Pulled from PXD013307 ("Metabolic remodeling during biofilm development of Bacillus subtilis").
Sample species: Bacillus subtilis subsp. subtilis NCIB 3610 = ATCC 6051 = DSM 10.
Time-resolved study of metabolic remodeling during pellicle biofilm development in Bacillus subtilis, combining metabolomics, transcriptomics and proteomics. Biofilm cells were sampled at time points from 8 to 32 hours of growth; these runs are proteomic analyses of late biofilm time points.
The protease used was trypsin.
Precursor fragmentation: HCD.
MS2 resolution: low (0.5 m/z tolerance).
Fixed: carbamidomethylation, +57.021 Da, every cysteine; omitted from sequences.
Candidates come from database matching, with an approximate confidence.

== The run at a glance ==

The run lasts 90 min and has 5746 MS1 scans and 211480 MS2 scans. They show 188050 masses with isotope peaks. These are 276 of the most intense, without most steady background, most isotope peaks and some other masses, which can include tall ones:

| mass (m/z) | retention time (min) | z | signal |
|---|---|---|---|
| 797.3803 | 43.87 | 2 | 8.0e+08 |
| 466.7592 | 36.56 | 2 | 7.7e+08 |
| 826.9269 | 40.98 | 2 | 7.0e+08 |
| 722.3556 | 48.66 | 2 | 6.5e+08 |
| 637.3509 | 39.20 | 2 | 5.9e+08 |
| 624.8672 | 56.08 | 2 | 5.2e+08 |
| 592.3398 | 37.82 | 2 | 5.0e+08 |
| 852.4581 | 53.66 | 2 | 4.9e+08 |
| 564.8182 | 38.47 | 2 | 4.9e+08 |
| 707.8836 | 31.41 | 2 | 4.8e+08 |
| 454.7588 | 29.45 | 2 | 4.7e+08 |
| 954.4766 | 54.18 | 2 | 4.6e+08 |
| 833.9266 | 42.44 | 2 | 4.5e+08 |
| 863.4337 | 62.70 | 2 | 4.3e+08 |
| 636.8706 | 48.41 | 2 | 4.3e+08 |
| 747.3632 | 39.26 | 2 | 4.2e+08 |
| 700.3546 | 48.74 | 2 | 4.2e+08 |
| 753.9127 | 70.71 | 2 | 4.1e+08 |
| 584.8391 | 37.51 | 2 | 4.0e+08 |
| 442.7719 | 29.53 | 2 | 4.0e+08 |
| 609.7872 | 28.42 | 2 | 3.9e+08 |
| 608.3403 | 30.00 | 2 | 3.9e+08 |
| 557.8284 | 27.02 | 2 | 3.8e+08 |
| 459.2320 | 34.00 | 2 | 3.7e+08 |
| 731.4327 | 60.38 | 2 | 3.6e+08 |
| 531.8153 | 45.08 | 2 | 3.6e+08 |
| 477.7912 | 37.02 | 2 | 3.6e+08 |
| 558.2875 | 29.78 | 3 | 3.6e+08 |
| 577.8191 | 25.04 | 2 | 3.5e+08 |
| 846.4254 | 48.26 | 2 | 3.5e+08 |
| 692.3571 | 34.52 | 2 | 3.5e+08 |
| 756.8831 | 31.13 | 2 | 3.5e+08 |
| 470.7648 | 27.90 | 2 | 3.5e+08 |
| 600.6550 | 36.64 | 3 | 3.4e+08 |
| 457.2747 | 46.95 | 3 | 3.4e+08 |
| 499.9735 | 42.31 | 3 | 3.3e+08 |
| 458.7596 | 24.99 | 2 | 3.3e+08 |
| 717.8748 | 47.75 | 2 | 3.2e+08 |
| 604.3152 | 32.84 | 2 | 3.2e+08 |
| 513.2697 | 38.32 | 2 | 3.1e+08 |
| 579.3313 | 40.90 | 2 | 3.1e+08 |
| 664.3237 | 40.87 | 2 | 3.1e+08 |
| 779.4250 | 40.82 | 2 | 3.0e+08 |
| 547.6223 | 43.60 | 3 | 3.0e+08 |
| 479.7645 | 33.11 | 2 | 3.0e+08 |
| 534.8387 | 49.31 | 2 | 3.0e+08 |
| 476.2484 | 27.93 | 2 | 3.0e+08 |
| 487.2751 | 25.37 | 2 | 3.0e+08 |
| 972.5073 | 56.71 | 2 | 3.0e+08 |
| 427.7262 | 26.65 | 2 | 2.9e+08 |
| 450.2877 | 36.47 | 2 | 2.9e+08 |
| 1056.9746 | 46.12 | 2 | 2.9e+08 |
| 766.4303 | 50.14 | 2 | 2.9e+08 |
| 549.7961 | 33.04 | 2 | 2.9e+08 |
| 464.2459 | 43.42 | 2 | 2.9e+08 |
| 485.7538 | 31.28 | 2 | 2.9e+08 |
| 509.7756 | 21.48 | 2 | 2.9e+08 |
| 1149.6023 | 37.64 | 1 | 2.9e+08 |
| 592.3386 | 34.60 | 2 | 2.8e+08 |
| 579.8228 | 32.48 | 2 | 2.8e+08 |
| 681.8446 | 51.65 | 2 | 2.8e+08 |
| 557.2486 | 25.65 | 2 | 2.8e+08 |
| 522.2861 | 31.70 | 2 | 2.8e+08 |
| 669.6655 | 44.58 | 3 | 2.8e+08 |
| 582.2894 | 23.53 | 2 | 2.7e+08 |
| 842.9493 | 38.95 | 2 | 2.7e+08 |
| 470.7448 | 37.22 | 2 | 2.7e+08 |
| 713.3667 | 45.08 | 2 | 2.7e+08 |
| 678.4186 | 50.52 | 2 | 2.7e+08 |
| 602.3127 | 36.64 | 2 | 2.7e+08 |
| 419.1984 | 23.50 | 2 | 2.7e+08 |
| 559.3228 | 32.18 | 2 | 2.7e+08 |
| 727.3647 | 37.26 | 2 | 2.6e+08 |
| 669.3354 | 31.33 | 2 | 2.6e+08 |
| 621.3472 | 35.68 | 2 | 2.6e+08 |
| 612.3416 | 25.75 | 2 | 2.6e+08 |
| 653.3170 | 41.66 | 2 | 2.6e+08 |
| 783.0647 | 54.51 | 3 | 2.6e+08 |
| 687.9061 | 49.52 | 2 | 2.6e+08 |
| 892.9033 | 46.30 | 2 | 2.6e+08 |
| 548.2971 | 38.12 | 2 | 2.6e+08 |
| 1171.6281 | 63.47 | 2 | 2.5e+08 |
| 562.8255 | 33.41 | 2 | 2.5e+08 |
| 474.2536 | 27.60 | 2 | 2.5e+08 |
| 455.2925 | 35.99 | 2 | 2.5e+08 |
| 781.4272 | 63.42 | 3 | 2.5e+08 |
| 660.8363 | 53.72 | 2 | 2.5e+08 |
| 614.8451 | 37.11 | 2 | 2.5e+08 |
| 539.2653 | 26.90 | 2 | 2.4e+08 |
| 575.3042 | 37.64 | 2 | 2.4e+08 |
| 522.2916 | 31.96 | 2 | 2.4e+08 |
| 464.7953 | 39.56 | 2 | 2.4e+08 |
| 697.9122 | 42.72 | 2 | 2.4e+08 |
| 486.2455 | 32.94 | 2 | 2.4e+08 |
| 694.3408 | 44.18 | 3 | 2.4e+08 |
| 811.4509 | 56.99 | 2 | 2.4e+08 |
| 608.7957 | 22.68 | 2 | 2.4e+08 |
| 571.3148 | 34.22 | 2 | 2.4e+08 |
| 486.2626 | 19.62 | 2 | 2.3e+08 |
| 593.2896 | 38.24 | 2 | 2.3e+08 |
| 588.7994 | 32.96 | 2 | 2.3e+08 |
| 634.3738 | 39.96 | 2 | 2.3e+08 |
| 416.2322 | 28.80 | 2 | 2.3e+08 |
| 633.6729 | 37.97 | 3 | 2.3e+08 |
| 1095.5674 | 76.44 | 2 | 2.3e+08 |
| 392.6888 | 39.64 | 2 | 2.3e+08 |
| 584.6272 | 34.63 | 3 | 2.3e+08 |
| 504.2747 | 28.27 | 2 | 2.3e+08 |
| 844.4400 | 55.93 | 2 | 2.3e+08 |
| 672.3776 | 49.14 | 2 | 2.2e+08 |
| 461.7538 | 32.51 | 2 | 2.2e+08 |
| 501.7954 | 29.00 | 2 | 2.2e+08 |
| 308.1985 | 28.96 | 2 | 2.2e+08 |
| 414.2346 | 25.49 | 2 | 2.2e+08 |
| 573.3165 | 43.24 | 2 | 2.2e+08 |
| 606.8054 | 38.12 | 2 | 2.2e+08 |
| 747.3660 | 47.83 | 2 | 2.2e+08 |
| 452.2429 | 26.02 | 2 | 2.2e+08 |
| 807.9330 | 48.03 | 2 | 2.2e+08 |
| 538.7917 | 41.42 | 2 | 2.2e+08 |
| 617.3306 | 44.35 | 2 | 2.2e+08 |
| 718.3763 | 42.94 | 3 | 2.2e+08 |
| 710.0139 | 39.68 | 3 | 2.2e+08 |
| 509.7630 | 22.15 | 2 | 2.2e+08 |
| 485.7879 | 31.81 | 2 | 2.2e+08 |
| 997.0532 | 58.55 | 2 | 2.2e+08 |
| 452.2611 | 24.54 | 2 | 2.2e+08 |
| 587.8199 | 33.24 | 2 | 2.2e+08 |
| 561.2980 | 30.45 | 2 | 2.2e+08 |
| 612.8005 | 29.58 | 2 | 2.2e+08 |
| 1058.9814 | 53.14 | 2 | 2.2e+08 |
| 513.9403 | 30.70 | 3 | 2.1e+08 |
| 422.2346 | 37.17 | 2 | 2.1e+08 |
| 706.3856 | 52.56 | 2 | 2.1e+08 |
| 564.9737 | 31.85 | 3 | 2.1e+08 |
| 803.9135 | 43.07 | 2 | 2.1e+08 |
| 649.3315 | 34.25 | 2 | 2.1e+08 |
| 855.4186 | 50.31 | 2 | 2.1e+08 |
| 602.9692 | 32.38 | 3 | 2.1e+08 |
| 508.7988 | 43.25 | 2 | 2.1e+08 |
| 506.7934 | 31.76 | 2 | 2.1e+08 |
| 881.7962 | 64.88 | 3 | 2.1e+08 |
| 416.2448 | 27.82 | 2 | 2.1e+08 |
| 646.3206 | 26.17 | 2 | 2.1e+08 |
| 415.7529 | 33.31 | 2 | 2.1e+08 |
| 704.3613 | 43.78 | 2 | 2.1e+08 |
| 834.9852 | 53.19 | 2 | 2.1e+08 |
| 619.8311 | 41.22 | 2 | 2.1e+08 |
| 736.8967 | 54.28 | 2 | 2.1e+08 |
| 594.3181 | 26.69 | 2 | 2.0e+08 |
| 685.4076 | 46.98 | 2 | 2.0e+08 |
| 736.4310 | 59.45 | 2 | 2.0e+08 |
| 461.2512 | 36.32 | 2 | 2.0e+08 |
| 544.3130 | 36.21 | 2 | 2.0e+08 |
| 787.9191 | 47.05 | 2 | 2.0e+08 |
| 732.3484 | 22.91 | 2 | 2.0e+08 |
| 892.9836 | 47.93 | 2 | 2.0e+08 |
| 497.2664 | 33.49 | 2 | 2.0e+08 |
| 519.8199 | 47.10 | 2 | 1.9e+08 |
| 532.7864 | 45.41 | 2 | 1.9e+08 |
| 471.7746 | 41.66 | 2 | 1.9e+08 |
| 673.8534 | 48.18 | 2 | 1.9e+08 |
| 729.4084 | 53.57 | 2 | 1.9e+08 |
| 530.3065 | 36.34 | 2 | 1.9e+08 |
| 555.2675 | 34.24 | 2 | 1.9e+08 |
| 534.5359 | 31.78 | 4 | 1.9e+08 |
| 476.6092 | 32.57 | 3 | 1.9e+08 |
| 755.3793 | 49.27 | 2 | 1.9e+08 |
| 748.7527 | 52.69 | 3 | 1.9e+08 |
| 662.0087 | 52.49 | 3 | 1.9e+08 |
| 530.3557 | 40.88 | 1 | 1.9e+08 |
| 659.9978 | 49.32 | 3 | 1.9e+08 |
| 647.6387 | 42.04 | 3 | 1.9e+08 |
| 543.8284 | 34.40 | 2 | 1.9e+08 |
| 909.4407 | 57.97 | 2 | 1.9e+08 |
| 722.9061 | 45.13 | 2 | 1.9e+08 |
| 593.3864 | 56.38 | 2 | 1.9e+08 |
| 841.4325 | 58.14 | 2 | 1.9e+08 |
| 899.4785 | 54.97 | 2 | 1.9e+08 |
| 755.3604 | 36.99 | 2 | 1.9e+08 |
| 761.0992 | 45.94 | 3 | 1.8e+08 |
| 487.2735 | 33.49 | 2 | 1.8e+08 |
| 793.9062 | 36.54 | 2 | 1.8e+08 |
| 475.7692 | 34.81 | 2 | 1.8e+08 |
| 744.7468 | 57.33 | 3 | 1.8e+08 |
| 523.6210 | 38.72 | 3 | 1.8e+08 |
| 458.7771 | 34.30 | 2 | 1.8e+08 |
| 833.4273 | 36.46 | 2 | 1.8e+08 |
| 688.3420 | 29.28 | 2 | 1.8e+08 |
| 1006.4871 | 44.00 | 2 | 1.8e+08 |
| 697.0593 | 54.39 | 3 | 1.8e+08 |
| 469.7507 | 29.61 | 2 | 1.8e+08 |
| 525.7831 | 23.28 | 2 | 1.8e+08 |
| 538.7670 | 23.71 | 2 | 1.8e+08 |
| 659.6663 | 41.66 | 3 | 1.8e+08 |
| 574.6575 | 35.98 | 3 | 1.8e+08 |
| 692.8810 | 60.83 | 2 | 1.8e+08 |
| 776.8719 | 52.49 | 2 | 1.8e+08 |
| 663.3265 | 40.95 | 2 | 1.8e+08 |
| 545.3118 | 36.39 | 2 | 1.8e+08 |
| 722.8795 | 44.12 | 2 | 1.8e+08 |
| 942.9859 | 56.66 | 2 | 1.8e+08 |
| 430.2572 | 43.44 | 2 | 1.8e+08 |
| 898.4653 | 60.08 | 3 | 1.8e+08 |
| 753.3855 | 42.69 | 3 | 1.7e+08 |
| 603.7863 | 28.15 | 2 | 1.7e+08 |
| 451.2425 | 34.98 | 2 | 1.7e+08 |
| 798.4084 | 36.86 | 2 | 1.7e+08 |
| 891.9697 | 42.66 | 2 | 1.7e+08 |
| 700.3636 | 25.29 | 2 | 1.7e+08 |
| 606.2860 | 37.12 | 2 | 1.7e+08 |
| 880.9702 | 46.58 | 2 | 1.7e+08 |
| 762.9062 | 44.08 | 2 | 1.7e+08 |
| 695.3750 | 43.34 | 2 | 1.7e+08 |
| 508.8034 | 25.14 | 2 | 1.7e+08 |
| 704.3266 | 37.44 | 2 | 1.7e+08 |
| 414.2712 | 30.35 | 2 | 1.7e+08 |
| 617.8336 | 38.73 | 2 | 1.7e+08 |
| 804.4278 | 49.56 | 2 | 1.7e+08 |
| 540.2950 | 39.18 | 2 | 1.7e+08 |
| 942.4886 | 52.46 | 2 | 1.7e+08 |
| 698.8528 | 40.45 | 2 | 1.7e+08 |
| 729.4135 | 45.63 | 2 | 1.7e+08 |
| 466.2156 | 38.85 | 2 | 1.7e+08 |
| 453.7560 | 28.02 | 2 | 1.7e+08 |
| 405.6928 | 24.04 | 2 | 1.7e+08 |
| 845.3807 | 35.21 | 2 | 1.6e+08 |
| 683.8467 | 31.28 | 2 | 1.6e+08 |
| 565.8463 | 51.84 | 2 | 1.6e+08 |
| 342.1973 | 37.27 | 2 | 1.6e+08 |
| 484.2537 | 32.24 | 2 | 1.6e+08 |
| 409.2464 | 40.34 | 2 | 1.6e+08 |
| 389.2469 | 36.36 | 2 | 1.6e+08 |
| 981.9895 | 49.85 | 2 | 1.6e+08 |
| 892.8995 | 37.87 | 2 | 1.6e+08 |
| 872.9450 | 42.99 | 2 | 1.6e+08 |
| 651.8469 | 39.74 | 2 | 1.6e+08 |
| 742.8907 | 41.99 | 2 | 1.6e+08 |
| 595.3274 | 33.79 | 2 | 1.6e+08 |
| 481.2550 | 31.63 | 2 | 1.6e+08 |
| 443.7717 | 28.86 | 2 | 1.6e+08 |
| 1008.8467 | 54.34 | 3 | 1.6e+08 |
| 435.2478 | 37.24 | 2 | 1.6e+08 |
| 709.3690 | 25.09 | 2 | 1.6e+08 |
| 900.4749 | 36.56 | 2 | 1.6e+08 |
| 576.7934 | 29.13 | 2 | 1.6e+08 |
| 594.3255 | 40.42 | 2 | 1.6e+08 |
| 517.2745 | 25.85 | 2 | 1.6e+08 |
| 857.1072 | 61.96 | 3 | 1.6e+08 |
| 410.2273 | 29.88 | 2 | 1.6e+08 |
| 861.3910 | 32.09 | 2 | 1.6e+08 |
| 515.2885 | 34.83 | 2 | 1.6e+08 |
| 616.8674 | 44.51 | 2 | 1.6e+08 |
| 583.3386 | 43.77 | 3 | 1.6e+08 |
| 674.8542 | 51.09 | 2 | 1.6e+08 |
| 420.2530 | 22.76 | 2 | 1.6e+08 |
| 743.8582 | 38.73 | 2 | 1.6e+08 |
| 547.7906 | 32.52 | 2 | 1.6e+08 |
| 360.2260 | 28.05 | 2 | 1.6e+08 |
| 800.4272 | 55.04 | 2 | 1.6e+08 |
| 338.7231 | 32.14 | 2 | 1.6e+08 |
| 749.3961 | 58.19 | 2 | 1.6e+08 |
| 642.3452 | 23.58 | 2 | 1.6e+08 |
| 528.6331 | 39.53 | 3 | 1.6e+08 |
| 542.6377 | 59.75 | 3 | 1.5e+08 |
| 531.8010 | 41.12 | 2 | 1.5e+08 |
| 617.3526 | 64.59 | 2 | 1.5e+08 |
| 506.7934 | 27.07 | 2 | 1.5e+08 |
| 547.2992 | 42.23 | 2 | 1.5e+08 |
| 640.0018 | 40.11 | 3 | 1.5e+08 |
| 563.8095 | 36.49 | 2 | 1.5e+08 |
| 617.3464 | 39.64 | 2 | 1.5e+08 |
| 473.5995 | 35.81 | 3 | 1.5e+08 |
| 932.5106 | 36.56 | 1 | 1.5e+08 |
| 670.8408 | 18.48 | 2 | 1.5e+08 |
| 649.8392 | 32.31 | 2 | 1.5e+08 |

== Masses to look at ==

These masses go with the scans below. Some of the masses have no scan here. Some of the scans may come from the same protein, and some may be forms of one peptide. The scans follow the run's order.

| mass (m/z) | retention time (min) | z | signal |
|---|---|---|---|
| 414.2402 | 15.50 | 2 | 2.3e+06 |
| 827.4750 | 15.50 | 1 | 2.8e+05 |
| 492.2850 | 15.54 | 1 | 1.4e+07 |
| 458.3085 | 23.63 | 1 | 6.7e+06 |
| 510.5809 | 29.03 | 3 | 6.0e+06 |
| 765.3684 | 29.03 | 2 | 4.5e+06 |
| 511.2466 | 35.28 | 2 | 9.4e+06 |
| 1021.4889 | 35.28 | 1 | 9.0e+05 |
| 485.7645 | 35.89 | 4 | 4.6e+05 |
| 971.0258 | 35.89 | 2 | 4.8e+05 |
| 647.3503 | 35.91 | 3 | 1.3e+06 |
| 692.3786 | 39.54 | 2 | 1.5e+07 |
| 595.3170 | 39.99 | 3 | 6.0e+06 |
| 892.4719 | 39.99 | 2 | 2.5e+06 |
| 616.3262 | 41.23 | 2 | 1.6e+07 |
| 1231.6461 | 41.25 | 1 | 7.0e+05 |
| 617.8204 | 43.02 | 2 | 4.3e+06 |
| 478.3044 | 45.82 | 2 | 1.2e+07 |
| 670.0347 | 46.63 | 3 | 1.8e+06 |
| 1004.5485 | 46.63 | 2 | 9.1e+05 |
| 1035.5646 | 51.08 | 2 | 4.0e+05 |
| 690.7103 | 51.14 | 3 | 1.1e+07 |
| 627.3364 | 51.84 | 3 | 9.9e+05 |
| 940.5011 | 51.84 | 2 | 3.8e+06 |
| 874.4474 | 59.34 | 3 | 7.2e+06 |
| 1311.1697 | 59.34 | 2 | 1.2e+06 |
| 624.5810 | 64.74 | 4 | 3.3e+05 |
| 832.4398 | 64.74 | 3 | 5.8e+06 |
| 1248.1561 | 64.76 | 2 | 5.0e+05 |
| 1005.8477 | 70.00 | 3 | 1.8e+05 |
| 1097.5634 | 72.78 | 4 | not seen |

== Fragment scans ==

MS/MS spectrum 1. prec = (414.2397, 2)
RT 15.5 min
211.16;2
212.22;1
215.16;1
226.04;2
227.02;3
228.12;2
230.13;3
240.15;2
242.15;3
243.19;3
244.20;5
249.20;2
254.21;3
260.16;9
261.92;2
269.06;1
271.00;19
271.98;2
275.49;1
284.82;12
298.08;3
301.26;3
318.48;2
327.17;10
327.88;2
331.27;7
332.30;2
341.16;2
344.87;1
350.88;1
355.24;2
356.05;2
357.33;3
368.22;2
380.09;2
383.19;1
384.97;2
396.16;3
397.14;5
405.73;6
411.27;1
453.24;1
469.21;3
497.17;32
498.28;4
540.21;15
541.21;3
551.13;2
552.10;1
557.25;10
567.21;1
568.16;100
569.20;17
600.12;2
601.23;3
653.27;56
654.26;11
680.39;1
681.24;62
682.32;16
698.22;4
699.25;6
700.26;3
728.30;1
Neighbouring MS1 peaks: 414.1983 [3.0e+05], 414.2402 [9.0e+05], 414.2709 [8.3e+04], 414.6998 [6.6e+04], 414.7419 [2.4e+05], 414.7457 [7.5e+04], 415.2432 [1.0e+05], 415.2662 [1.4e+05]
Fragment matches:
y2 +IK: 260.16
y3 +A: 331.27
y5 +PE: 557.25
b3 +GGR: 271.00
b5 +PE: 497.17
b6 +A: 568.16
b6²⁺: 284.82
b7 +I: 681.24
y2-H2O: 242.15
b6-NH3: 551.13
a5: 469.21
y5-NH3 or a6: 540.21
b5 M+1: 498.28
b6-NH3 M+1: 552.10
b6 M+1: 569.20
b7 M+1: 682.32
Candidate sequences:
1. GGRPEAIK: 99%
From: Acetolactate synthase (alsS, Q04789)

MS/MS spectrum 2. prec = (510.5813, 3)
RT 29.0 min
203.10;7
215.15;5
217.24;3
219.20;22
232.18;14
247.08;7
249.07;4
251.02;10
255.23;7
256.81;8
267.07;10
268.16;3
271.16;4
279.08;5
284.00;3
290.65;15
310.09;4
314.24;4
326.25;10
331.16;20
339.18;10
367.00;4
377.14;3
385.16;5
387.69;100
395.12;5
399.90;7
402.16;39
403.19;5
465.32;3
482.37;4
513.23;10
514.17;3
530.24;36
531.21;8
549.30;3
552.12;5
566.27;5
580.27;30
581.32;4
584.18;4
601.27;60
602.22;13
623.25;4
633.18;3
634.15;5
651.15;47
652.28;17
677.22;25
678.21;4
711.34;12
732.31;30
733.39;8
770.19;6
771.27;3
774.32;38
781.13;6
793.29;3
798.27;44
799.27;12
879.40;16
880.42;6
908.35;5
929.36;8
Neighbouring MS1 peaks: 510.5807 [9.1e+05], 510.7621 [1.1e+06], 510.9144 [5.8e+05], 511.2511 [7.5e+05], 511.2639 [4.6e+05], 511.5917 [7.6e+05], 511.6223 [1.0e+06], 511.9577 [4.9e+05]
Fragment matches:
y2 +GR: 232.18
y3 +V: 331.16
y4 +A: 402.16
y5 +Q: 530.24
y6 +A: 601.27
y7 +M: 732.31
y8 +F: 879.40
b2 +HE: 267.07
b3 +Q: 395.12
b5 +NA: 580.27
b5²⁺: 290.65
b6 +A: 651.15
b6²⁺: 326.25
b7 +F: 798.27
b8 +M: 929.36
b8²⁺: 465.32
y4-NH3: 385.16
y5-NH3: 513.23
b2-H2O: 249.07
b3-H2O: 377.14
b6-H2O: 633.18
y4 M+1: 403.19
y5-NH3 M+1: 514.17
y5 M+1: 531.21
b5 M+1: 581.32
y6 M+1: 602.22
b6 M+1: 652.28
y7 M+1: 733.39
b7 M+1: 799.27
y8 M+1: 880.42
Candidate sequences:
1. HEQNAAFMAQAVGR: 99%
From: Acetolactate synthase (alsS, Q04789)

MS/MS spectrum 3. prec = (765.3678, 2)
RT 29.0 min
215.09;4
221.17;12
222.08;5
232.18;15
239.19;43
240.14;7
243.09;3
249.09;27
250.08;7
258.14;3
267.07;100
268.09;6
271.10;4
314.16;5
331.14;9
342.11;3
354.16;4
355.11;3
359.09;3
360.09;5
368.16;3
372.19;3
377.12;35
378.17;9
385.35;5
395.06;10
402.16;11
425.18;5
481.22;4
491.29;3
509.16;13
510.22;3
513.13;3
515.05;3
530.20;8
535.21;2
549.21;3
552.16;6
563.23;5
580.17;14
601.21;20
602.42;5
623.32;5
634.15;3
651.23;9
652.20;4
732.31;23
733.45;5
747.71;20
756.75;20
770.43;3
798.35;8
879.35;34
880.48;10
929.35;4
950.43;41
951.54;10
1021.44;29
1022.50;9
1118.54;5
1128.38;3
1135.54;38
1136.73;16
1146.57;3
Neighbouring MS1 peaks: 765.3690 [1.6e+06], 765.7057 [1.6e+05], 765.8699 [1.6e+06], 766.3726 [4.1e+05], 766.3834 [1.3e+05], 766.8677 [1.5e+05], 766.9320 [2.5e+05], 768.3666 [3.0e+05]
Same neutral mass as scan 2, at another charge and at about the same time. The peaks in common include scan 2's b8, y2, y3, y4, y5, y6, y7 and y8.
Fragment matches:
y2 +GR: 232.18
y3 +V: 331.14
y4 +A: 402.16
y5 +Q: 530.20
y6 +A: 601.21
y7 +M: 732.31
y8 +F: 879.35
y9 +A: 950.43
y10 +A: 1021.44
y11 +N: 1135.54
b2 +HE: 267.07
b3 +Q: 395.06
b4 +N: 509.16
b5 +A: 580.17
b6 +A: 651.23
b7 +F: 798.35
b8 +M: 929.35
b10 +AQ: 1128.38
y2-NH3: 215.09
y3-NH3: 314.16
y5-NH3: 513.13
y11-NH3: 1118.54
b2-H2O: 249.09
b3-H2O: 377.12
b5-NH3: 563.23
b6-NH3: 634.15
a2: 239.19
a4: 481.22
a5: 552.16
a6: 623.32
b4 M+1: 510.22
b6 M+1: 652.20
y7 M+1: 733.45
y8 M+1: 880.48
y9 M+1: 951.54
y10 M+1: 1022.50
y11 M+1: 1136.73
Candidate sequences:
1. HEQNAAFMAQAVGR: 99%
From: Acetolactate synthase (alsS, Q04789)

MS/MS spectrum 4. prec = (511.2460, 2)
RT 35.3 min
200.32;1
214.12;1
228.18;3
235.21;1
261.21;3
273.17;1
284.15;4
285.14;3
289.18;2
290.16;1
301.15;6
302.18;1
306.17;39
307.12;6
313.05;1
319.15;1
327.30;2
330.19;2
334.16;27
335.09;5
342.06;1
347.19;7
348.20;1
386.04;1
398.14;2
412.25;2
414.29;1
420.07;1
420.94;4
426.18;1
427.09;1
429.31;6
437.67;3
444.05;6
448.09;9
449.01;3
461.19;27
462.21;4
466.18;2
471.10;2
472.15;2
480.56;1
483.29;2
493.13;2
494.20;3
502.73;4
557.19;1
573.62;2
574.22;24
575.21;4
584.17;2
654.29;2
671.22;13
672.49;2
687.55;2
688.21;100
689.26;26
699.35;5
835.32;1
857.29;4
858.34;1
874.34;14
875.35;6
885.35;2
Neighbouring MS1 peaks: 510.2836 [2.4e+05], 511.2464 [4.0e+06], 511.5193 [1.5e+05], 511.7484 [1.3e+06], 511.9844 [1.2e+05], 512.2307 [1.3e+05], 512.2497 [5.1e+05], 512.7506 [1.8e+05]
Fragment matches:
y3 +GDR: 347.19
y4 +N: 461.19
y5 +I: 574.22
y6 +N: 688.21
y7 +W: 874.34
y7²⁺: 437.67
b2 +FW: 334.16
b3 +N: 448.09
y4-NH3: 444.05
y6-NH3: 671.22
y7-NH3: 857.29
a2: 306.17
b3 M+1: 449.01
y4 M+1: 462.21
y5 M+1: 575.21
y6 M+1: 689.26
y7-NH3 M+1: 858.34
y7 M+1: 875.35
Candidate sequences:
1. FWNINGDR: 99%
From: Acetolactate synthase (alsS, Q04789)

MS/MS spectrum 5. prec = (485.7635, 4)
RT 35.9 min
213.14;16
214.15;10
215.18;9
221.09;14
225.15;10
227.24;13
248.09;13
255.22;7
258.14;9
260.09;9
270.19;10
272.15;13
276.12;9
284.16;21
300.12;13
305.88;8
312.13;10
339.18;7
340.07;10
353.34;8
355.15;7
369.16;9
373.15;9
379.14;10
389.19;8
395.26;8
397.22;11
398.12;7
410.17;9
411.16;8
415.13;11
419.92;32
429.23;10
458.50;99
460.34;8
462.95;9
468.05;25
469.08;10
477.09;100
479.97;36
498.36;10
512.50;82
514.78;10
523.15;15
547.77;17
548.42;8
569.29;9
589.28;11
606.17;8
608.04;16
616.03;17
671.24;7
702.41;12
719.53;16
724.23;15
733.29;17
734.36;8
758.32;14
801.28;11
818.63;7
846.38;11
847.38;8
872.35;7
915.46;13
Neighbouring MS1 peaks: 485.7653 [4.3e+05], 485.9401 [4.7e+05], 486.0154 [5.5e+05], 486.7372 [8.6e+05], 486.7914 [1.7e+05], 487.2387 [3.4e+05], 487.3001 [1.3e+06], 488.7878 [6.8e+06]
Fragment matches:
y2 +TK: 248.09
y6: 733.29
y7 +L: 846.38
b2 +RT: 258.14
b3 +H: 395.26
b4 +Q: 523.15
b5²⁺ +S: 305.88
b7²⁺ +LD: 419.92
b8²⁺ +N: 477.09
b9²⁺ +A: 512.50
b10²⁺ +A: 547.77
y5-NH3: 569.29
y6 M+1: 734.36
Candidate sequences:
1. RTHQSLDNAALFQPITK: 99%
From: Acetolactate synthase (alsS, Q04789)

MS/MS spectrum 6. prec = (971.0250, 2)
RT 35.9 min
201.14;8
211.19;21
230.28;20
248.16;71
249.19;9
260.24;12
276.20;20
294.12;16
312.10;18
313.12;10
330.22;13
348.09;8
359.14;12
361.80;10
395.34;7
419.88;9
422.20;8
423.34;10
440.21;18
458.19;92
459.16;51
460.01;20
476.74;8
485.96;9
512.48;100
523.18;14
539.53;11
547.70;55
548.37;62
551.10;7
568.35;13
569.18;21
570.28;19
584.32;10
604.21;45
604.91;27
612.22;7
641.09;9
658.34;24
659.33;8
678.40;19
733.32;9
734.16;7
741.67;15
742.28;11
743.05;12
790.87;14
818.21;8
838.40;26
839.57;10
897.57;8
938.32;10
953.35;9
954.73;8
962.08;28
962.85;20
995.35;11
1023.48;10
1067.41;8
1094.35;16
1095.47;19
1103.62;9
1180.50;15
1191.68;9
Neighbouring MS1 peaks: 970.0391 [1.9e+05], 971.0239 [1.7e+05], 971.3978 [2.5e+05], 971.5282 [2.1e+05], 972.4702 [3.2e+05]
Fragment matches:
y2 +TK: 248.16
y4 +PI: 458.19
y6 +FQ: 733.32
b3 +RTH: 395.34
b4 +Q: 523.18
b7 +SLD: 838.40
b9 +NA: 1023.48
b9²⁺: 512.48
b10 +A: 1094.35
b10²⁺: 547.70
b11²⁺ +L: 604.21
b16²⁺: 897.57
y4-H2O: 440.21
y5-H2O: 568.35
y5-NH3: 569.18
b7 M+1: 839.57
Candidate sequences:
1. RTHQSLDNAALFQPITK isolated at M+1: 95%
From: Acetolactate synthase (alsS, Q04789)

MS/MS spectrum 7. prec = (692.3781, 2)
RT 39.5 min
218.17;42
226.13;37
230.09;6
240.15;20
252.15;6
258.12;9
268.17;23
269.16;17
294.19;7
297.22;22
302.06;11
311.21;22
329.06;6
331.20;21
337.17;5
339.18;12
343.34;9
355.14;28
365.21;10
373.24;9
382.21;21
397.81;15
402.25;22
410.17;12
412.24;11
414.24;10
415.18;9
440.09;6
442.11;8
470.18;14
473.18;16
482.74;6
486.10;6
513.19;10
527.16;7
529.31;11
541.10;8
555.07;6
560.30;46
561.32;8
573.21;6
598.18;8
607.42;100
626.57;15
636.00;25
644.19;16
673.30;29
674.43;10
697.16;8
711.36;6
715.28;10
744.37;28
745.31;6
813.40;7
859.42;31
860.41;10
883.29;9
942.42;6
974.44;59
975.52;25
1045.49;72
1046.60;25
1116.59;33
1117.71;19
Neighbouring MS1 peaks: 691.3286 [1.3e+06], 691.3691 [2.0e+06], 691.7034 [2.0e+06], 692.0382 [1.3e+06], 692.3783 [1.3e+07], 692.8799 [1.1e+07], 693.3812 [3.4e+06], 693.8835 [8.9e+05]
Fragment matches:
y2 +AK: 218.17
y3 +I: 331.20
y4 +A: 402.25
y5 +A: 473.18
y6 +S: 560.30
y7 +I: 673.30
y7²⁺: 337.17
y8 +A: 744.37
y9 +D: 859.42
y10 +D: 974.44
y11 +A: 1045.49
y12 +A: 1116.59
y13²⁺ +P: 607.42
y14²⁺ +G: 636.00
b3 +LGP: 268.17
b4 +A: 339.18
b5 +A: 410.17
b8 +DDA: 711.36
a3: 240.15
a4: 311.21
a5: 382.21
y6 M+1: 561.32
y7 M+1: 674.43
y8 M+1: 745.31
y9 M+1: 860.41
y10 M+1: 975.52
y11 M+1: 1046.60
y12 M+1: 1117.71
Candidate sequences:
1. LGPAADDAISAAIAK: 99%
From: Acetolactate synthase (alsS, Q04789)

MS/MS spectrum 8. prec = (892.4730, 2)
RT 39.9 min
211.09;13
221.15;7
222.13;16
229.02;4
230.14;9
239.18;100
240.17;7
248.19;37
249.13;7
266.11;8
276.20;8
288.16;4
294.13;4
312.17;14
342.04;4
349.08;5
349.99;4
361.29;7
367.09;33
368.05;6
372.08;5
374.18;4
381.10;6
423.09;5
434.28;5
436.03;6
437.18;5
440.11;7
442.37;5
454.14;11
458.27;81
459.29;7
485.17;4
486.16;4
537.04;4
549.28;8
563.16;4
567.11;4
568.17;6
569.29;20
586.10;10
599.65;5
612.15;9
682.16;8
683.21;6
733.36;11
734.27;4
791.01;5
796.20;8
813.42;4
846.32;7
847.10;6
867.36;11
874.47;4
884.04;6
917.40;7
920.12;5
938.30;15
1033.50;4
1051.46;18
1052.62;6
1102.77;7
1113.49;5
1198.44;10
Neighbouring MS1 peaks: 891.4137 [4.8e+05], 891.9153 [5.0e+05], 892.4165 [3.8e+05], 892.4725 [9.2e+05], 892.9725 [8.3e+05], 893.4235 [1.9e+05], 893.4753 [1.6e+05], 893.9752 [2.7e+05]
Compared with scan 5, this peptide measures about 156.09 Da lighter. The peaks in common include scan 5's y2, y6 and y7. Shifted by that mass: that scan's b3 to 239.18 (b2 here), b4 to 367.09 (b3 here).
Fragment matches:
y2 +TK: 248.19
y3 +I: 361.29
y4 +P: 458.27
y5 +Q: 586.10
y6 +F: 733.36
y7 +L: 846.32
y8 +A: 917.40
b2 +TH: 239.18
b3 +Q: 367.09
b4 +S: 454.14
b5 +L: 567.11
b6 +D: 682.16
b7 +N: 796.20
b8 +A: 867.36
b9 +A: 938.30
b10 +L: 1051.46
b11 +F: 1198.44
y2-H2O: 230.14
y5-NH3: 569.29
b2-H2O: 221.15
b2-NH3: 222.13
b3-H2O: 349.08
b4-H2O: 436.03
b5-H2O: 549.28
b10-H2O: 1033.50
a2: 211.09
b3 M+1: 368.05
y6 M+1: 734.27
b10 M+1: 1052.62
Candidate sequences:
1. THQSLDNAALFQPITK: 99%
From: Acetolactate synthase (alsS, Q04789)

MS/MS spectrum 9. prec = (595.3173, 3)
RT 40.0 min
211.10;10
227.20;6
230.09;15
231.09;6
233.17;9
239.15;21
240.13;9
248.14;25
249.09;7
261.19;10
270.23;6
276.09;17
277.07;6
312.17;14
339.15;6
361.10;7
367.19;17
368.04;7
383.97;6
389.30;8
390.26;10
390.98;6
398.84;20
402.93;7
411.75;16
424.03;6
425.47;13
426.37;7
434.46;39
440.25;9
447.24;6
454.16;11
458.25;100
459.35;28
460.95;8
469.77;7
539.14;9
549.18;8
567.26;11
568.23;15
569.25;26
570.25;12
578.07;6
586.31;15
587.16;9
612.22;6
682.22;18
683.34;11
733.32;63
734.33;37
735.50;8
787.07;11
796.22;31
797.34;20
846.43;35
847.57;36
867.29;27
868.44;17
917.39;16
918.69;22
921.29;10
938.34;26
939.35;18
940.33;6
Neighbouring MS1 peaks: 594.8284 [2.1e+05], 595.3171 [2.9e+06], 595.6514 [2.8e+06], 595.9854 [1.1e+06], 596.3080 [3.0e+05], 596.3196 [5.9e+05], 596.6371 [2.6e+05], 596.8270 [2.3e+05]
Same neutral mass as scan 8, at another charge and at about the same time. The peaks in common include scan 8's b9, y2, y3, y4, y5, y6, y7 and y8.
Fragment matches:
y2 +TK: 248.14
y3 +I: 361.10
y4 +P: 458.25
y5 +Q: 586.31
y6 +F: 733.32
y7 +L: 846.43
y8 +A: 917.39
b2 +TH: 239.15
b4 +QS: 454.16
b5 +L: 567.26
b6 +D: 682.22
b7 +N: 796.22
b7²⁺: 398.84
b8 +A: 867.29
b8²⁺: 434.46
b9 +A: 938.34
b9²⁺: 469.77
y4-H2O: 440.25
y5-H2O: 568.23
y5-NH3: 569.25
b5-H2O: 549.18
a2: 211.10
a3: 339.15
y2-H2O or y4²⁺: 230.09
b3 or y6²⁺: 367.19
y5-NH3 M+1: 570.25
y6 M+1: 734.33
b7 M+1: 797.34
b8 M+1: 868.44
b9 M+1: 939.35
Candidate sequences:
1. THQSLDNAALFQPITK: 99%
From: Acetolactate synthase (alsS, Q04789)

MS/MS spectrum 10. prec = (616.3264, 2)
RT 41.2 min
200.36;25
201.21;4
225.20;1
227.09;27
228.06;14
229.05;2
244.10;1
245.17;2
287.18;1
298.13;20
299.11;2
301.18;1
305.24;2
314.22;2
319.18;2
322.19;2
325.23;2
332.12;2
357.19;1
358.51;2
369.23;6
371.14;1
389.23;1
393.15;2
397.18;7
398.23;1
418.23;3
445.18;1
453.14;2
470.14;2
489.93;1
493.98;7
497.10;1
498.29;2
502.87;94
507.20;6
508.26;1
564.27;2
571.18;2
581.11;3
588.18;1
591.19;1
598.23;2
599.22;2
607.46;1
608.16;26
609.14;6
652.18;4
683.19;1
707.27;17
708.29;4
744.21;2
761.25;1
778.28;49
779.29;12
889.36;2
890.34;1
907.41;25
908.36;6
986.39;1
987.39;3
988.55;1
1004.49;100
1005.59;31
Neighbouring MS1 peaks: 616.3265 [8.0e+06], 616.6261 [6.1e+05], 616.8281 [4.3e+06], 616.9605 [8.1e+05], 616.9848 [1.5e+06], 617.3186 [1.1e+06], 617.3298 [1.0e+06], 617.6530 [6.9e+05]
Fragment matches:
y2 +FR: 322.19
y3 +A: 393.15
y5 +TN: 608.16
y6 +V: 707.27
y7 +A: 778.28
y8 +E: 907.41
y9 +P: 1004.49
y9²⁺: 502.87
b2 +NI: 228.06
y8-H2O: 889.36
y9-NH3: 987.39
y5 M+1: 609.14
y7 M+1: 779.29
y8 M+1: 908.36
y9-NH3 M+1: 988.55
y9 M+1: 1005.59
Candidate sequences:
1. NIPEAVTNAFR: 99%
From: Acetolactate synthase (alsS, Q04789)

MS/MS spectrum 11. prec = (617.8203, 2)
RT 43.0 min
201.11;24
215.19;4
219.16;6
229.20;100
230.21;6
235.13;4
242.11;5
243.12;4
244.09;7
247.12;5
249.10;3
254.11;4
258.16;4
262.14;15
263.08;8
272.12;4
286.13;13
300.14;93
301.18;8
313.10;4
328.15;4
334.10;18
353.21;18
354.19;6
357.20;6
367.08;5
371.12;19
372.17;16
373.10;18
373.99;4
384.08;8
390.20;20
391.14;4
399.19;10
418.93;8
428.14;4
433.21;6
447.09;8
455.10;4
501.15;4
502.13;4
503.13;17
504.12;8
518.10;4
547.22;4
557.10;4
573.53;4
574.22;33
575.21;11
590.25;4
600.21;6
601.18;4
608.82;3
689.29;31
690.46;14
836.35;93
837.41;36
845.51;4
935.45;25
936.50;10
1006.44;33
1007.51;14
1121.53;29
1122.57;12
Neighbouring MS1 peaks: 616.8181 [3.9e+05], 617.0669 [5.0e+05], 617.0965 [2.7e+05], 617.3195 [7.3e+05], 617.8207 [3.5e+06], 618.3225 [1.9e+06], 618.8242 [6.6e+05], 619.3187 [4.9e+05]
Fragment matches:
y2 +DK: 262.14
y3 +Q: 390.20
y4 +L: 503.13
y5 +A: 574.22
y6 +D: 689.29
y7 +F: 836.35
y7²⁺: 418.93
y8 +V: 935.45
y9 +A: 1006.44
y10 +D: 1121.53
b2 +ID: 229.20
b3 +A: 300.14
b4 +V: 399.19
b8: 845.51
y2-H2O: 244.09
y3-NH3: 373.10
a2: 201.11
a3: 272.12
a4: 371.12
parent-H2O²⁺: 608.82
y3-NH3 M+1: 373.99
y3 M+1: 391.14
y5 M+1: 575.21
y6 M+1: 690.46
y7 M+1: 837.41
y8 M+1: 936.50
y9 M+1: 1007.51
y10 M+1: 1122.57
Candidate sequences:
1. IDAVFDALQDK: 99%
From: Acetolactate synthase (alsS, Q04789)

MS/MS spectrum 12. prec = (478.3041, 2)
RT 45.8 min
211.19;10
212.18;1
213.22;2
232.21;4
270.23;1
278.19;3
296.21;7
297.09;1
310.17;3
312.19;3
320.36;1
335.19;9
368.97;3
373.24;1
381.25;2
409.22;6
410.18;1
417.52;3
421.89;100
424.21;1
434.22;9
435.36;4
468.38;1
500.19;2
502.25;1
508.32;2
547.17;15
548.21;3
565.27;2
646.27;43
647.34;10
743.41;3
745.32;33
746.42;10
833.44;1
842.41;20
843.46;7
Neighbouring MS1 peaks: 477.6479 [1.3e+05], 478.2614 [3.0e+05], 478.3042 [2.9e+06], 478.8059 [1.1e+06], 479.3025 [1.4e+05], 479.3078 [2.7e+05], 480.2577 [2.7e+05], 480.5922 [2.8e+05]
Fragment matches:
y2 +MK: 278.19
y3 +G: 335.19
y4 +V: 434.22
y5 +L: 547.17
y6 +V: 646.27
y7 +V: 745.32
y8 +P: 842.41
y8²⁺: 421.89
b2 +LP: 211.19
b3 +V: 310.17
b4 +V: 409.22
a4: 381.25
b4 M+1: 410.18
y5 M+1: 548.21
y6 M+1: 647.34
y7 M+1: 746.42
y8 M+1: 843.46
Candidate sequences:
1. LPVVLVGMK: 99%
From: Acetolactate synthase (alsS, Q04789)

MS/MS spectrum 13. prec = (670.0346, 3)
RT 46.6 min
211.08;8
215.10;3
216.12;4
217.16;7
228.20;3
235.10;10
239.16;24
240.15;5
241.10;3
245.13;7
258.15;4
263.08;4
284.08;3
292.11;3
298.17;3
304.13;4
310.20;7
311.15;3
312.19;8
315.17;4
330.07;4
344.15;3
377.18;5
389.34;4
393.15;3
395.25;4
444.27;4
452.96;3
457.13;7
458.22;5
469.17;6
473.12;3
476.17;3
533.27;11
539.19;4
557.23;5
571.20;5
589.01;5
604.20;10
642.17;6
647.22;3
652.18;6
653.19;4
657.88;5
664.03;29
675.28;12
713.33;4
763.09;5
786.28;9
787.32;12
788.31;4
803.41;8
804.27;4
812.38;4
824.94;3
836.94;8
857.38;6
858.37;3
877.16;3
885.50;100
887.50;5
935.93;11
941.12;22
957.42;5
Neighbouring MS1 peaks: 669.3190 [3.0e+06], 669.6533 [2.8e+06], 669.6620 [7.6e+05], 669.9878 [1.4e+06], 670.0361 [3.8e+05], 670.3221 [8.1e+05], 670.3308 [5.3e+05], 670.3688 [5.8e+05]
Fragment matches:
y4: 476.17
y5 +G: 533.27
y6 +A: 604.20
y7 +A: 675.28
y8 +Q: 803.41
b2 +KV: 228.20
b4 +QL: 469.17
b4²⁺: 235.10
b6 +PF: 713.33
b7 +V: 812.38
y8-NH3: 786.28
b2-NH3: 211.08
parent-H2O³⁺: 664.03
y8 M+1: 804.27
Candidate sequences:
1. KVQLPFVETYQAAGTLSR: 99%
From: Acetolactate synthase (alsS, Q04789)

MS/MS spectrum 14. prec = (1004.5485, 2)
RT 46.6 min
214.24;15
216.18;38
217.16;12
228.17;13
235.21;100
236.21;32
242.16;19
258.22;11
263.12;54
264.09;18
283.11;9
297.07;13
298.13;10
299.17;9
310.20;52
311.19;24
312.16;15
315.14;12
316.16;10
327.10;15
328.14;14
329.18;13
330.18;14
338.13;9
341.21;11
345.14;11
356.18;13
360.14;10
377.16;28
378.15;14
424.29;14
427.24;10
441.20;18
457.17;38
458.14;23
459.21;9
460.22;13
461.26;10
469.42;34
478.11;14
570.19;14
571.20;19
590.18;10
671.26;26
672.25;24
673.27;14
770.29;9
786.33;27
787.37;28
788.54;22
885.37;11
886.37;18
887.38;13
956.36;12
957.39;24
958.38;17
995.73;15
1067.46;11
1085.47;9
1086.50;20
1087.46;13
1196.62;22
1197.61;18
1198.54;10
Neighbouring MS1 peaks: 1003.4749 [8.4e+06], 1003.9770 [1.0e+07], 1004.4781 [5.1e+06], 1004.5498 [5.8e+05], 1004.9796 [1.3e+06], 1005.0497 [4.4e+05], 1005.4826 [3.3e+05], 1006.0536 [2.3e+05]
Fragment matches:
y10: 1067.46
y11 +E: 1196.62
b2 +KV: 228.17
b3 +Q: 356.18
b4 +L: 469.42
y8-NH3: 786.33
b3-H2O: 338.13
parent-H2O²⁺: 995.73
y11 M+1: 1197.61
Candidate sequences:
1. KVQLPFVETYQAAGTLSR: 90%
From: Acetolactate synthase (alsS, Q04789)

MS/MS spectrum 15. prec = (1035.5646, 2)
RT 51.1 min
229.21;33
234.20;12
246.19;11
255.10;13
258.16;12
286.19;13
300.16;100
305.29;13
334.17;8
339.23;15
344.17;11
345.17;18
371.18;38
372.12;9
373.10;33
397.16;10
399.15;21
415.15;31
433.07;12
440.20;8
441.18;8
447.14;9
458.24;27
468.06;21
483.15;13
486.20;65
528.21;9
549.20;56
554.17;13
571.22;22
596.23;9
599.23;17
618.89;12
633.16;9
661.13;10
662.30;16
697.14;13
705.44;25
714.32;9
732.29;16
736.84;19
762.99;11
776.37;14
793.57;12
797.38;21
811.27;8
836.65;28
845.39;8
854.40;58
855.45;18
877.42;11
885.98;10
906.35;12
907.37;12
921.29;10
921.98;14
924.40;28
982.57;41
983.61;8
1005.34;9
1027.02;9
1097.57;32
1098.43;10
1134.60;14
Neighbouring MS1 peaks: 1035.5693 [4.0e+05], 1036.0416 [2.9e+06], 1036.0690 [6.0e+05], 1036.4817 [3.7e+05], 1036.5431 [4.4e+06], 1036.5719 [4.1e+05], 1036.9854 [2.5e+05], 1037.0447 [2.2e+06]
Compared with scan 11, the neutral mass is about 835.49 Da heavier. Shared peaks include scan 11's b2, b3, b4 and b8. Shifted by that mass: that scan's y2 to 1097.57 (y10 here).
Fragment matches:
y2 +AR: 246.19
y3 +V: 345.17
y4 +I: 458.24
y5 +I: 571.22
y7 +PE: 797.38
y8 +G: 854.40
y9 +K: 982.57
y10 +D: 1097.57
y10²⁺: 549.20
y13²⁺ +ALQ: 705.44
y14²⁺ +D: 762.99
y16²⁺ +VF: 885.98
b2 +ID: 229.21
b3 +A: 300.16
b4 +V: 399.15
b7 +FDA: 732.29
b8 +L: 845.39
y4-H2O: 440.20
y4-NH3: 441.18
b5-H2O: 528.21
b7-H2O: 714.32
a4: 371.18
a6: 633.16
y8 M+1: 855.45
y9 M+1: 983.61
y10 M+1: 1098.43
Candidate sequences:
1. IDAVFDALQDKGPEIIVAR: 99%
From: Acetolactate synthase (alsS, Q04789)

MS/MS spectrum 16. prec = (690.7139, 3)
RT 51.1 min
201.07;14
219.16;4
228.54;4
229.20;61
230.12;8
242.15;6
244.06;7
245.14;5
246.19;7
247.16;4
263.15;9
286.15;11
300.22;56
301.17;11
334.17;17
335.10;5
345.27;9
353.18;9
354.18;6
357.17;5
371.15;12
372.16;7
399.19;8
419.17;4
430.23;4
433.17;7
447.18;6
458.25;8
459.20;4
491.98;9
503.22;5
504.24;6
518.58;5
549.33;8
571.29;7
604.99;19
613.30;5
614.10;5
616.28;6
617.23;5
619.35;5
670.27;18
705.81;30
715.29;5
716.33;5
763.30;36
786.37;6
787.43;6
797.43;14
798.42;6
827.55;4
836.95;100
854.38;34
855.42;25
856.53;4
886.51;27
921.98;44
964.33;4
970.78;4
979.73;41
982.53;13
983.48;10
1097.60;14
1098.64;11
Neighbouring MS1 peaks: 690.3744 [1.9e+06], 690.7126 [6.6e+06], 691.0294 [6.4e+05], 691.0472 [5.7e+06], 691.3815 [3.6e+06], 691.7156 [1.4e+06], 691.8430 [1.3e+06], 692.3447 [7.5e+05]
The same neutral mass as scan 15, in a different charge state and at about the same time. Shared peaks include scan 15's y5, y7, y8, y9, y10, y10²⁺, y13²⁺ and y14²⁺.
Fragment matches:
y2 +AR: 246.19
y3 +V: 345.27
y4 +I: 458.25
y5 +I: 571.29
y5²⁺: 286.15
y7 +PE: 797.43
y8 +G: 854.38
y9 +K: 982.53
y9²⁺: 491.98
y10 +D: 1097.60
y10²⁺: 549.33
y11²⁺ +Q: 613.30
y12²⁺ +L: 670.27
y13²⁺ +A: 705.81
y14²⁺ +D: 763.30
y15²⁺ +F: 836.95
y17²⁺ +AV: 921.98
b2 +ID: 229.20
b3 +A: 300.22
b4 +V: 399.19
a2: 201.07
a4: 371.15
y7 M+1: 798.42
y9 M+1: 983.48
y10 M+1: 1098.64
Candidate sequences:
1. IDAVFDALQDKGPEIIVAR: 99%
From: Acetolactate synthase (alsS, Q04789)

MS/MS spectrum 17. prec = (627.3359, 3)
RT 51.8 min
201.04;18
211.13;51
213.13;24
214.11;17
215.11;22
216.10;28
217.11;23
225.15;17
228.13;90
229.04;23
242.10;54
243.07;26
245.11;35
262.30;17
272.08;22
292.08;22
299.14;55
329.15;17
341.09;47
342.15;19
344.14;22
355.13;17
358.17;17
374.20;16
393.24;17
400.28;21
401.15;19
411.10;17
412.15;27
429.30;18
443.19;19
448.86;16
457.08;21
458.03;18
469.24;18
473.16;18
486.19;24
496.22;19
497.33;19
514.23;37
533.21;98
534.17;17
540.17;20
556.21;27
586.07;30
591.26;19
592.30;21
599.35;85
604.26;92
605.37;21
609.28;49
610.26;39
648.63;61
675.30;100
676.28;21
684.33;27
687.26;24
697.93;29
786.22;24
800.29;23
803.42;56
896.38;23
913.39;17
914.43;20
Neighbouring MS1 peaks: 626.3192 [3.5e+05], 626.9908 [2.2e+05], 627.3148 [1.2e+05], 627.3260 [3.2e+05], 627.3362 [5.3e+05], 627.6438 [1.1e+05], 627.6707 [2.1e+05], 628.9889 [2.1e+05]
Compared with scan 13, this peptide measures about 128.10 Da lighter. The peaks in common include that scan's y5, y6, y7 and y8. Shifted by that mass: scan 13's b4 to 341.09 (b3 here), b7 to 684.33 (b6 here).
Fragment matches:
y5: 533.21
y6 +A: 604.26
y7 +A: 675.30
y8 +Q: 803.42
y12²⁺: 648.63
b2 +VQ: 228.13
b3 +L: 341.09
b6 +PFV: 684.33
b8 +ET: 914.43
y3-NH3: 358.17
b8-H2O: 896.38
b8-H2O²⁺: 448.86
y6 M+1: 605.37
y7 M+1: 676.28
Candidate sequences:
1. VQLPFVETYQAAGTLSR: 99%
From: Acetolactate synthase (alsS, Q04789)

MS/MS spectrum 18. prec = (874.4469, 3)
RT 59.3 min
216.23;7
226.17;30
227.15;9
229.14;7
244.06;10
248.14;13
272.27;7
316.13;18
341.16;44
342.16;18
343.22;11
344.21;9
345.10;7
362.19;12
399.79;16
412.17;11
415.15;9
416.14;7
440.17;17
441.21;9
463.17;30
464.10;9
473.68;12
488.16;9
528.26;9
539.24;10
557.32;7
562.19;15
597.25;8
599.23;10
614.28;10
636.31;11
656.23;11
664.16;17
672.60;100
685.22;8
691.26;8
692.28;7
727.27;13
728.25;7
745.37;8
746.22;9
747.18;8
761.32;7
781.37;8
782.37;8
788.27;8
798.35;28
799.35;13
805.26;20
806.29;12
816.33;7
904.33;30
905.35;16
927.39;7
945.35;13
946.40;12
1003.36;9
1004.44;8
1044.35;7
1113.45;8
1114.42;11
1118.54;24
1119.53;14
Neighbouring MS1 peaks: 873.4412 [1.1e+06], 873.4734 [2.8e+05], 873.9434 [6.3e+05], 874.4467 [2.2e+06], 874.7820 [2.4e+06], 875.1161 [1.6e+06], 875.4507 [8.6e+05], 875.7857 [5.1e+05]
Fragment matches:
y2 +TK: 248.14
y3 +N: 362.19
y4 +T: 463.17
y5 +V: 562.19
y6 +E: 691.26
y7 +N: 805.26
y8 +V: 904.33
y9 +V: 1003.36
y10 +D: 1118.54
y12²⁺ +PQ: 672.60
y13²⁺ +F: 746.22
b3 +IAS: 272.27
b6 +AGQ: 528.26
b7 +A: 599.23
b8 +G: 656.23
b9 +A: 727.27
b10 +A: 798.35
b11 +F: 945.35
b12 +V: 1044.35
y7-NH3: 788.27
b10-NH3: 781.37
b11-H2O: 927.39
b13-H2O: 1113.45
b13-H2O²⁺: 557.32
a3: 244.06
y4 M+1: 464.10
b9 M+1: 728.25
b10 M+1: 799.35
y7 M+1: 806.29
y8 M+1: 905.35
y9 M+1: 1004.44
y10 M+1: 1119.53
Candidate sequences:
1. IASAGQAGAAFVSFPQDVVNEVTNTK: 99%
From: Acetolactate synthase (alsS, Q04789)

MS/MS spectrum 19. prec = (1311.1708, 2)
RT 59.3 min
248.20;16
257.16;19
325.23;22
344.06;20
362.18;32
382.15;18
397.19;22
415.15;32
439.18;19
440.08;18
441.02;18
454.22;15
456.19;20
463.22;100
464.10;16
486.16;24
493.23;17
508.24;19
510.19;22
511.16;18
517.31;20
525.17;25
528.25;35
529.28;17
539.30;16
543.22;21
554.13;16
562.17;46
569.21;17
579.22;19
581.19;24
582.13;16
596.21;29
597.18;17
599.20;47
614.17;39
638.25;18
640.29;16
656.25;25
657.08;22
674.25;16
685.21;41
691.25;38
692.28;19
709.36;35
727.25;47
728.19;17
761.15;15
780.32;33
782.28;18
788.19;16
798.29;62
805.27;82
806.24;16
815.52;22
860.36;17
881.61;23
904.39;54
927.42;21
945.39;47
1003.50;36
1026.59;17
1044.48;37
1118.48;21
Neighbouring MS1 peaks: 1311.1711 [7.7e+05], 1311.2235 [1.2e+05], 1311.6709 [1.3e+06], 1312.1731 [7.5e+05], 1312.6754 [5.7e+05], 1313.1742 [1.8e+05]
The same neutral mass as scan 18, at another charge and at about the same time. The peaks in common include that scan's y3, y4, y5, y6, y7, y8, y9 and y10.
Fragment matches:
y2 +TK: 248.20
y3 +N: 362.18
y4 +T: 463.22
y5 +V: 562.17
y6 +E: 691.25
y7 +N: 805.27
y8 +V: 904.39
y9 +V: 1003.50
y10 +D: 1118.48
b6: 528.25
b7 +A: 599.20
b8 +G: 656.25
b9 +A: 727.25
b10 +A: 798.29
b11 +F: 945.39
b12 +V: 1044.48
y6-NH3: 674.25
b5-H2O: 382.15
b6-H2O: 510.19
b7-H2O: 581.19
b8-H2O: 638.25
b9-H2O: 709.36
b10-H2O: 780.32
b11-H2O: 927.42
y4 M+1: 464.10
y6 M+1: 692.28
b9 M+1: 728.19
y7 M+1: 806.24
Candidate sequences:
1. IASAGQAGAAFVSFPQDVVNEVTNTK: 99%
From: Acetolactate synthase (alsS, Q04789)

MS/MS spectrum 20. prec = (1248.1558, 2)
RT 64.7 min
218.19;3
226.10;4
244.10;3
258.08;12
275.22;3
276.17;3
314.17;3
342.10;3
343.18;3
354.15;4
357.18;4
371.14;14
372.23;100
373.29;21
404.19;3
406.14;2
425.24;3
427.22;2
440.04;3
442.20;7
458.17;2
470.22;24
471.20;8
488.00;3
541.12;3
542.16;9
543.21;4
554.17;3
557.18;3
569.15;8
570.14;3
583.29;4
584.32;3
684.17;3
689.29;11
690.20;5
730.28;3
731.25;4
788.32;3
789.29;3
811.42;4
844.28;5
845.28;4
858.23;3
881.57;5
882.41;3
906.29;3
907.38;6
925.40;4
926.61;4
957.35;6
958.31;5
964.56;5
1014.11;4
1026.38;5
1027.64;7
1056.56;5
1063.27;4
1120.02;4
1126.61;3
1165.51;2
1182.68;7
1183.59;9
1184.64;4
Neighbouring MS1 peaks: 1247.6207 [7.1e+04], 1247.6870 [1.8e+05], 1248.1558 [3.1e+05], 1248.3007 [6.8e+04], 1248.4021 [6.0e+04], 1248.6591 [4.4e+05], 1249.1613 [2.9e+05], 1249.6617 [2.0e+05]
Fragment matches:
y2 +AK: 218.19
y3 +G: 275.22
y4 +P: 372.23
y6 +GI: 542.16
y7 +F: 689.29
y8 +V: 788.32
y9 +H: 925.40
y10 +T: 1026.38
y12 +GV: 1182.68
b3 +GAE: 258.08
b4 +L: 371.14
b5 +V: 470.22
b6 +V: 569.15
b7 +D: 684.17
b8 +C: 844.28
b9 +L: 957.35
b10 +V: 1056.56
y9-H2O: 907.38
y12-NH3: 1165.51
a5: 442.20
y4 M+1: 373.29
b5 M+1: 471.20
y6 M+1: 543.21
b6 M+1: 570.14
y7 M+1: 690.20
Candidate sequences:
1. GAELVVDCLVEQGVTHVFGIPGAK: 99%
From: Acetolactate synthase (alsS, Q04789)

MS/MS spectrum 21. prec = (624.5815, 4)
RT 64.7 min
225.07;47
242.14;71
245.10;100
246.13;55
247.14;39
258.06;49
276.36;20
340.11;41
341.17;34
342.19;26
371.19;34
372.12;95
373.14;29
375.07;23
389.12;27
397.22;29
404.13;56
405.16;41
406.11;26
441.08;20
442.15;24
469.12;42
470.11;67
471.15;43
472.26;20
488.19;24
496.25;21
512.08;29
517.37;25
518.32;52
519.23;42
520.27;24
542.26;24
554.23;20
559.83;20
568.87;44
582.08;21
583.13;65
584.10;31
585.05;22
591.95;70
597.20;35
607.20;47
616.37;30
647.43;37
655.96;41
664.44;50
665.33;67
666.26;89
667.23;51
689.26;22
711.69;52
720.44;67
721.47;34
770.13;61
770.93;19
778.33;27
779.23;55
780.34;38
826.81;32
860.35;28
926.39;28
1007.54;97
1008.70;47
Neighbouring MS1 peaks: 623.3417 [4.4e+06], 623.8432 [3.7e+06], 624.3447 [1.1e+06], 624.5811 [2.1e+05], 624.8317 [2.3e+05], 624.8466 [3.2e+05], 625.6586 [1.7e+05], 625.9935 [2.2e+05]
Same neutral mass as scan 20, at another charge and at about the same time. The peaks in common include that scan's b3, b4, b5, y4, y6 and y7.
Fragment matches:
y4: 372.12
y6 +GI: 542.26
y7 +F: 689.26
y12²⁺: 591.95
y13²⁺ +Q: 655.96
y14²⁺ +E: 720.44
y15²⁺ +V: 770.13
y16²⁺ +L: 826.81
b3 +GAE: 258.06
b4 +L: 371.19
b5 +V: 470.11
a5: 442.15
y4 M+1: 373.14
Candidate sequences:
1. GAELVVDCLVEQGVTHVFGIPGAK: 99%
From: Acetolactate synthase (alsS, Q04789)

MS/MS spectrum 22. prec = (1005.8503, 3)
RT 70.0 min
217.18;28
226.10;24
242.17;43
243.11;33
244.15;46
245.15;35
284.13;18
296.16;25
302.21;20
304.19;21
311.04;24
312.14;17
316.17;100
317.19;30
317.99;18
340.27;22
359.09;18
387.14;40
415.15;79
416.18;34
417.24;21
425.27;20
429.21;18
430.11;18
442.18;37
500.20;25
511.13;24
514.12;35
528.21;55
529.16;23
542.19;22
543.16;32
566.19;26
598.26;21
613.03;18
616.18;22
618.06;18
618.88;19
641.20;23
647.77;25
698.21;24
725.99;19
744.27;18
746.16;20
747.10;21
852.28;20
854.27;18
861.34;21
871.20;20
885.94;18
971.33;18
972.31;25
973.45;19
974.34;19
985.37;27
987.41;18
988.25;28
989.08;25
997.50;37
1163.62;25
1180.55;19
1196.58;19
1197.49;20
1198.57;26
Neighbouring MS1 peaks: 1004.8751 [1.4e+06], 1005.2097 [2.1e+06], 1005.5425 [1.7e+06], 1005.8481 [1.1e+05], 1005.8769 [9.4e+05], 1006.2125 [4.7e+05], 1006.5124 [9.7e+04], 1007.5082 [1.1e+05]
Fragment matches:
y2 +PK: 244.15
y3 +D: 359.09
y10: 1196.58
b3 +NQP: 340.27
b14²⁺: 747.10
b16²⁺ +LT: 854.27
b2-NH3 or y2-H2O: 226.10
y7 or y15²⁺: 861.34
Candidate sequences:
1. NQPGDLLLEQADVVLTIGYDPIEYDPK: 60%
From: Acetolactate synthase (alsS, Q04789), if the peptide is right

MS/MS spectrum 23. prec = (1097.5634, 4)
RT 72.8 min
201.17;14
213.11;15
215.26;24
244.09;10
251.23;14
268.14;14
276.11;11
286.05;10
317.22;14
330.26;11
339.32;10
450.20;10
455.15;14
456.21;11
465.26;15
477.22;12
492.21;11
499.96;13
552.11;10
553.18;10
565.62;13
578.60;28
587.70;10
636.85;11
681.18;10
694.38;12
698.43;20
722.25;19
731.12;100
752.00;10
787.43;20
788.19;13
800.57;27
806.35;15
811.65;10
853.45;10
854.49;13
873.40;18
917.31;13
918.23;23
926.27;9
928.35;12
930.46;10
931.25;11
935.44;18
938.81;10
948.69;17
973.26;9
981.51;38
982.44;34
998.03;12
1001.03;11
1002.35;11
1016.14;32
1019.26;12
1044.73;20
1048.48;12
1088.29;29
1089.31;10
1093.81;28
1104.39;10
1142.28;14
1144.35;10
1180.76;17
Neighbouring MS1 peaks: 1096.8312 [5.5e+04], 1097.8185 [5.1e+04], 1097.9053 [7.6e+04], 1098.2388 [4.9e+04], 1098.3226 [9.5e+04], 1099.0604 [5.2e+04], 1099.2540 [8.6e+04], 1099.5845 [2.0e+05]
Fragment matches:
y3 +AVK: 317.22
y6 +EHD: 698.43
y7 +I: 811.65
y8 +H: 948.69
y13²⁺: 731.12
b2 +TI: 215.26
b4 +IH: 465.26
b5 +L: 578.60
b8 +DEI: 935.44
b17²⁺: 981.51
b20²⁺ +PDL: 1144.35
Candidate sequences:
1. TIIHLDEIIADIDHAYQPDLELIGDIPSTINHIEHDAVK: 90%
From: Acetolactate synthase (alsS, Q04789)

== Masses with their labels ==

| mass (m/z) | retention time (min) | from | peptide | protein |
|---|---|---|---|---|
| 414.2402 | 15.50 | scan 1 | GGRPEAIK | alsS |
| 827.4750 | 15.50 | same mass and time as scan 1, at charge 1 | GGRPEAIK | alsS |
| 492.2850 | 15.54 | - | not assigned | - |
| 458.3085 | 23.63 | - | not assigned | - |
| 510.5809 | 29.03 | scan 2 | HEQNAAFMAQAVGR | alsS |
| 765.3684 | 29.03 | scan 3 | HEQNAAFMAQAVGR | alsS |
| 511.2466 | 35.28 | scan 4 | FWNINGDR | alsS |
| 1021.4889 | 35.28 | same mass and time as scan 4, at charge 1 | FWNINGDR | alsS |
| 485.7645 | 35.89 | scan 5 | RTHQSLDNAALFQPITK | alsS |
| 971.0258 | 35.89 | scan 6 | RTHQSLDNAALFQPITK isolated at M+1 | alsS |
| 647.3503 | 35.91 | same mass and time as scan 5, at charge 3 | RTHQSLDNAALFQPITK | alsS |
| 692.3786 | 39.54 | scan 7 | LGPAADDAISAAIAK | alsS |
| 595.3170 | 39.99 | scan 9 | THQSLDNAALFQPITK | alsS |
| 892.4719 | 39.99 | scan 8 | THQSLDNAALFQPITK | alsS |
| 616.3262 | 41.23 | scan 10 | NIPEAVTNAFR | alsS |
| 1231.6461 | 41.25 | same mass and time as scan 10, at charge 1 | NIPEAVTNAFR | alsS |
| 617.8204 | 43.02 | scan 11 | IDAVFDALQDK | alsS |
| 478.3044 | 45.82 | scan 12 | LPVVLVGMK | alsS |
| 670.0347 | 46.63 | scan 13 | KVQLPFVETYQAAGTLSR | alsS |
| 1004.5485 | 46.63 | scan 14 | KVQLPFVETYQAAGTLSR | alsS |
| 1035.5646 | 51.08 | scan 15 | IDAVFDALQDKGPEIIVAR | alsS |
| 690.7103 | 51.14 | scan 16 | IDAVFDALQDKGPEIIVAR | alsS |
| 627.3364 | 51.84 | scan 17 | VQLPFVETYQAAGTLSR | alsS |
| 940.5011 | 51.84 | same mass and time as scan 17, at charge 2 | VQLPFVETYQAAGTLSR | alsS |
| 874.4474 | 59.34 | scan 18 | IASAGQAGAAFVSFPQDVVNEVTNTK | alsS |
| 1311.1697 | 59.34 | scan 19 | IASAGQAGAAFVSFPQDVVNEVTNTK | alsS |
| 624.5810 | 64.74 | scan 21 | GAELVVDCLVEQGVTHVFGIPGAK | alsS |
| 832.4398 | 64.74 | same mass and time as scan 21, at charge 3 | GAELVVDCLVEQGVTHVFGIPGAK | alsS |
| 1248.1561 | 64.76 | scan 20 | GAELVVDCLVEQGVTHVFGIPGAK | alsS |
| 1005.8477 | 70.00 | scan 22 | NQPGDLLLEQADVVLTIGYDPIEYDPK (uncertain) | alsS, if the peptide is right |
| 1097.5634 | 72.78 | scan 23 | TIIHLDEIIADIDHAYQPDLELIGDIPSTINHIEHDAVK | alsS |

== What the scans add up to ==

- Scans 1, 2, 3, 4, 5, 6, 7, 8, 9, 10, 11, 12, 13, 14, 15, 16, 17, 18, 19, 20, 21 and 23: 15 peptides of Acetolactate synthase (alsS, Q04789). These scans cover residues 16-72, 120-136, 146-182, 192-206, 212-228, 236-253 and 295-341 of its 570 residues. Scan 22 may belong here too.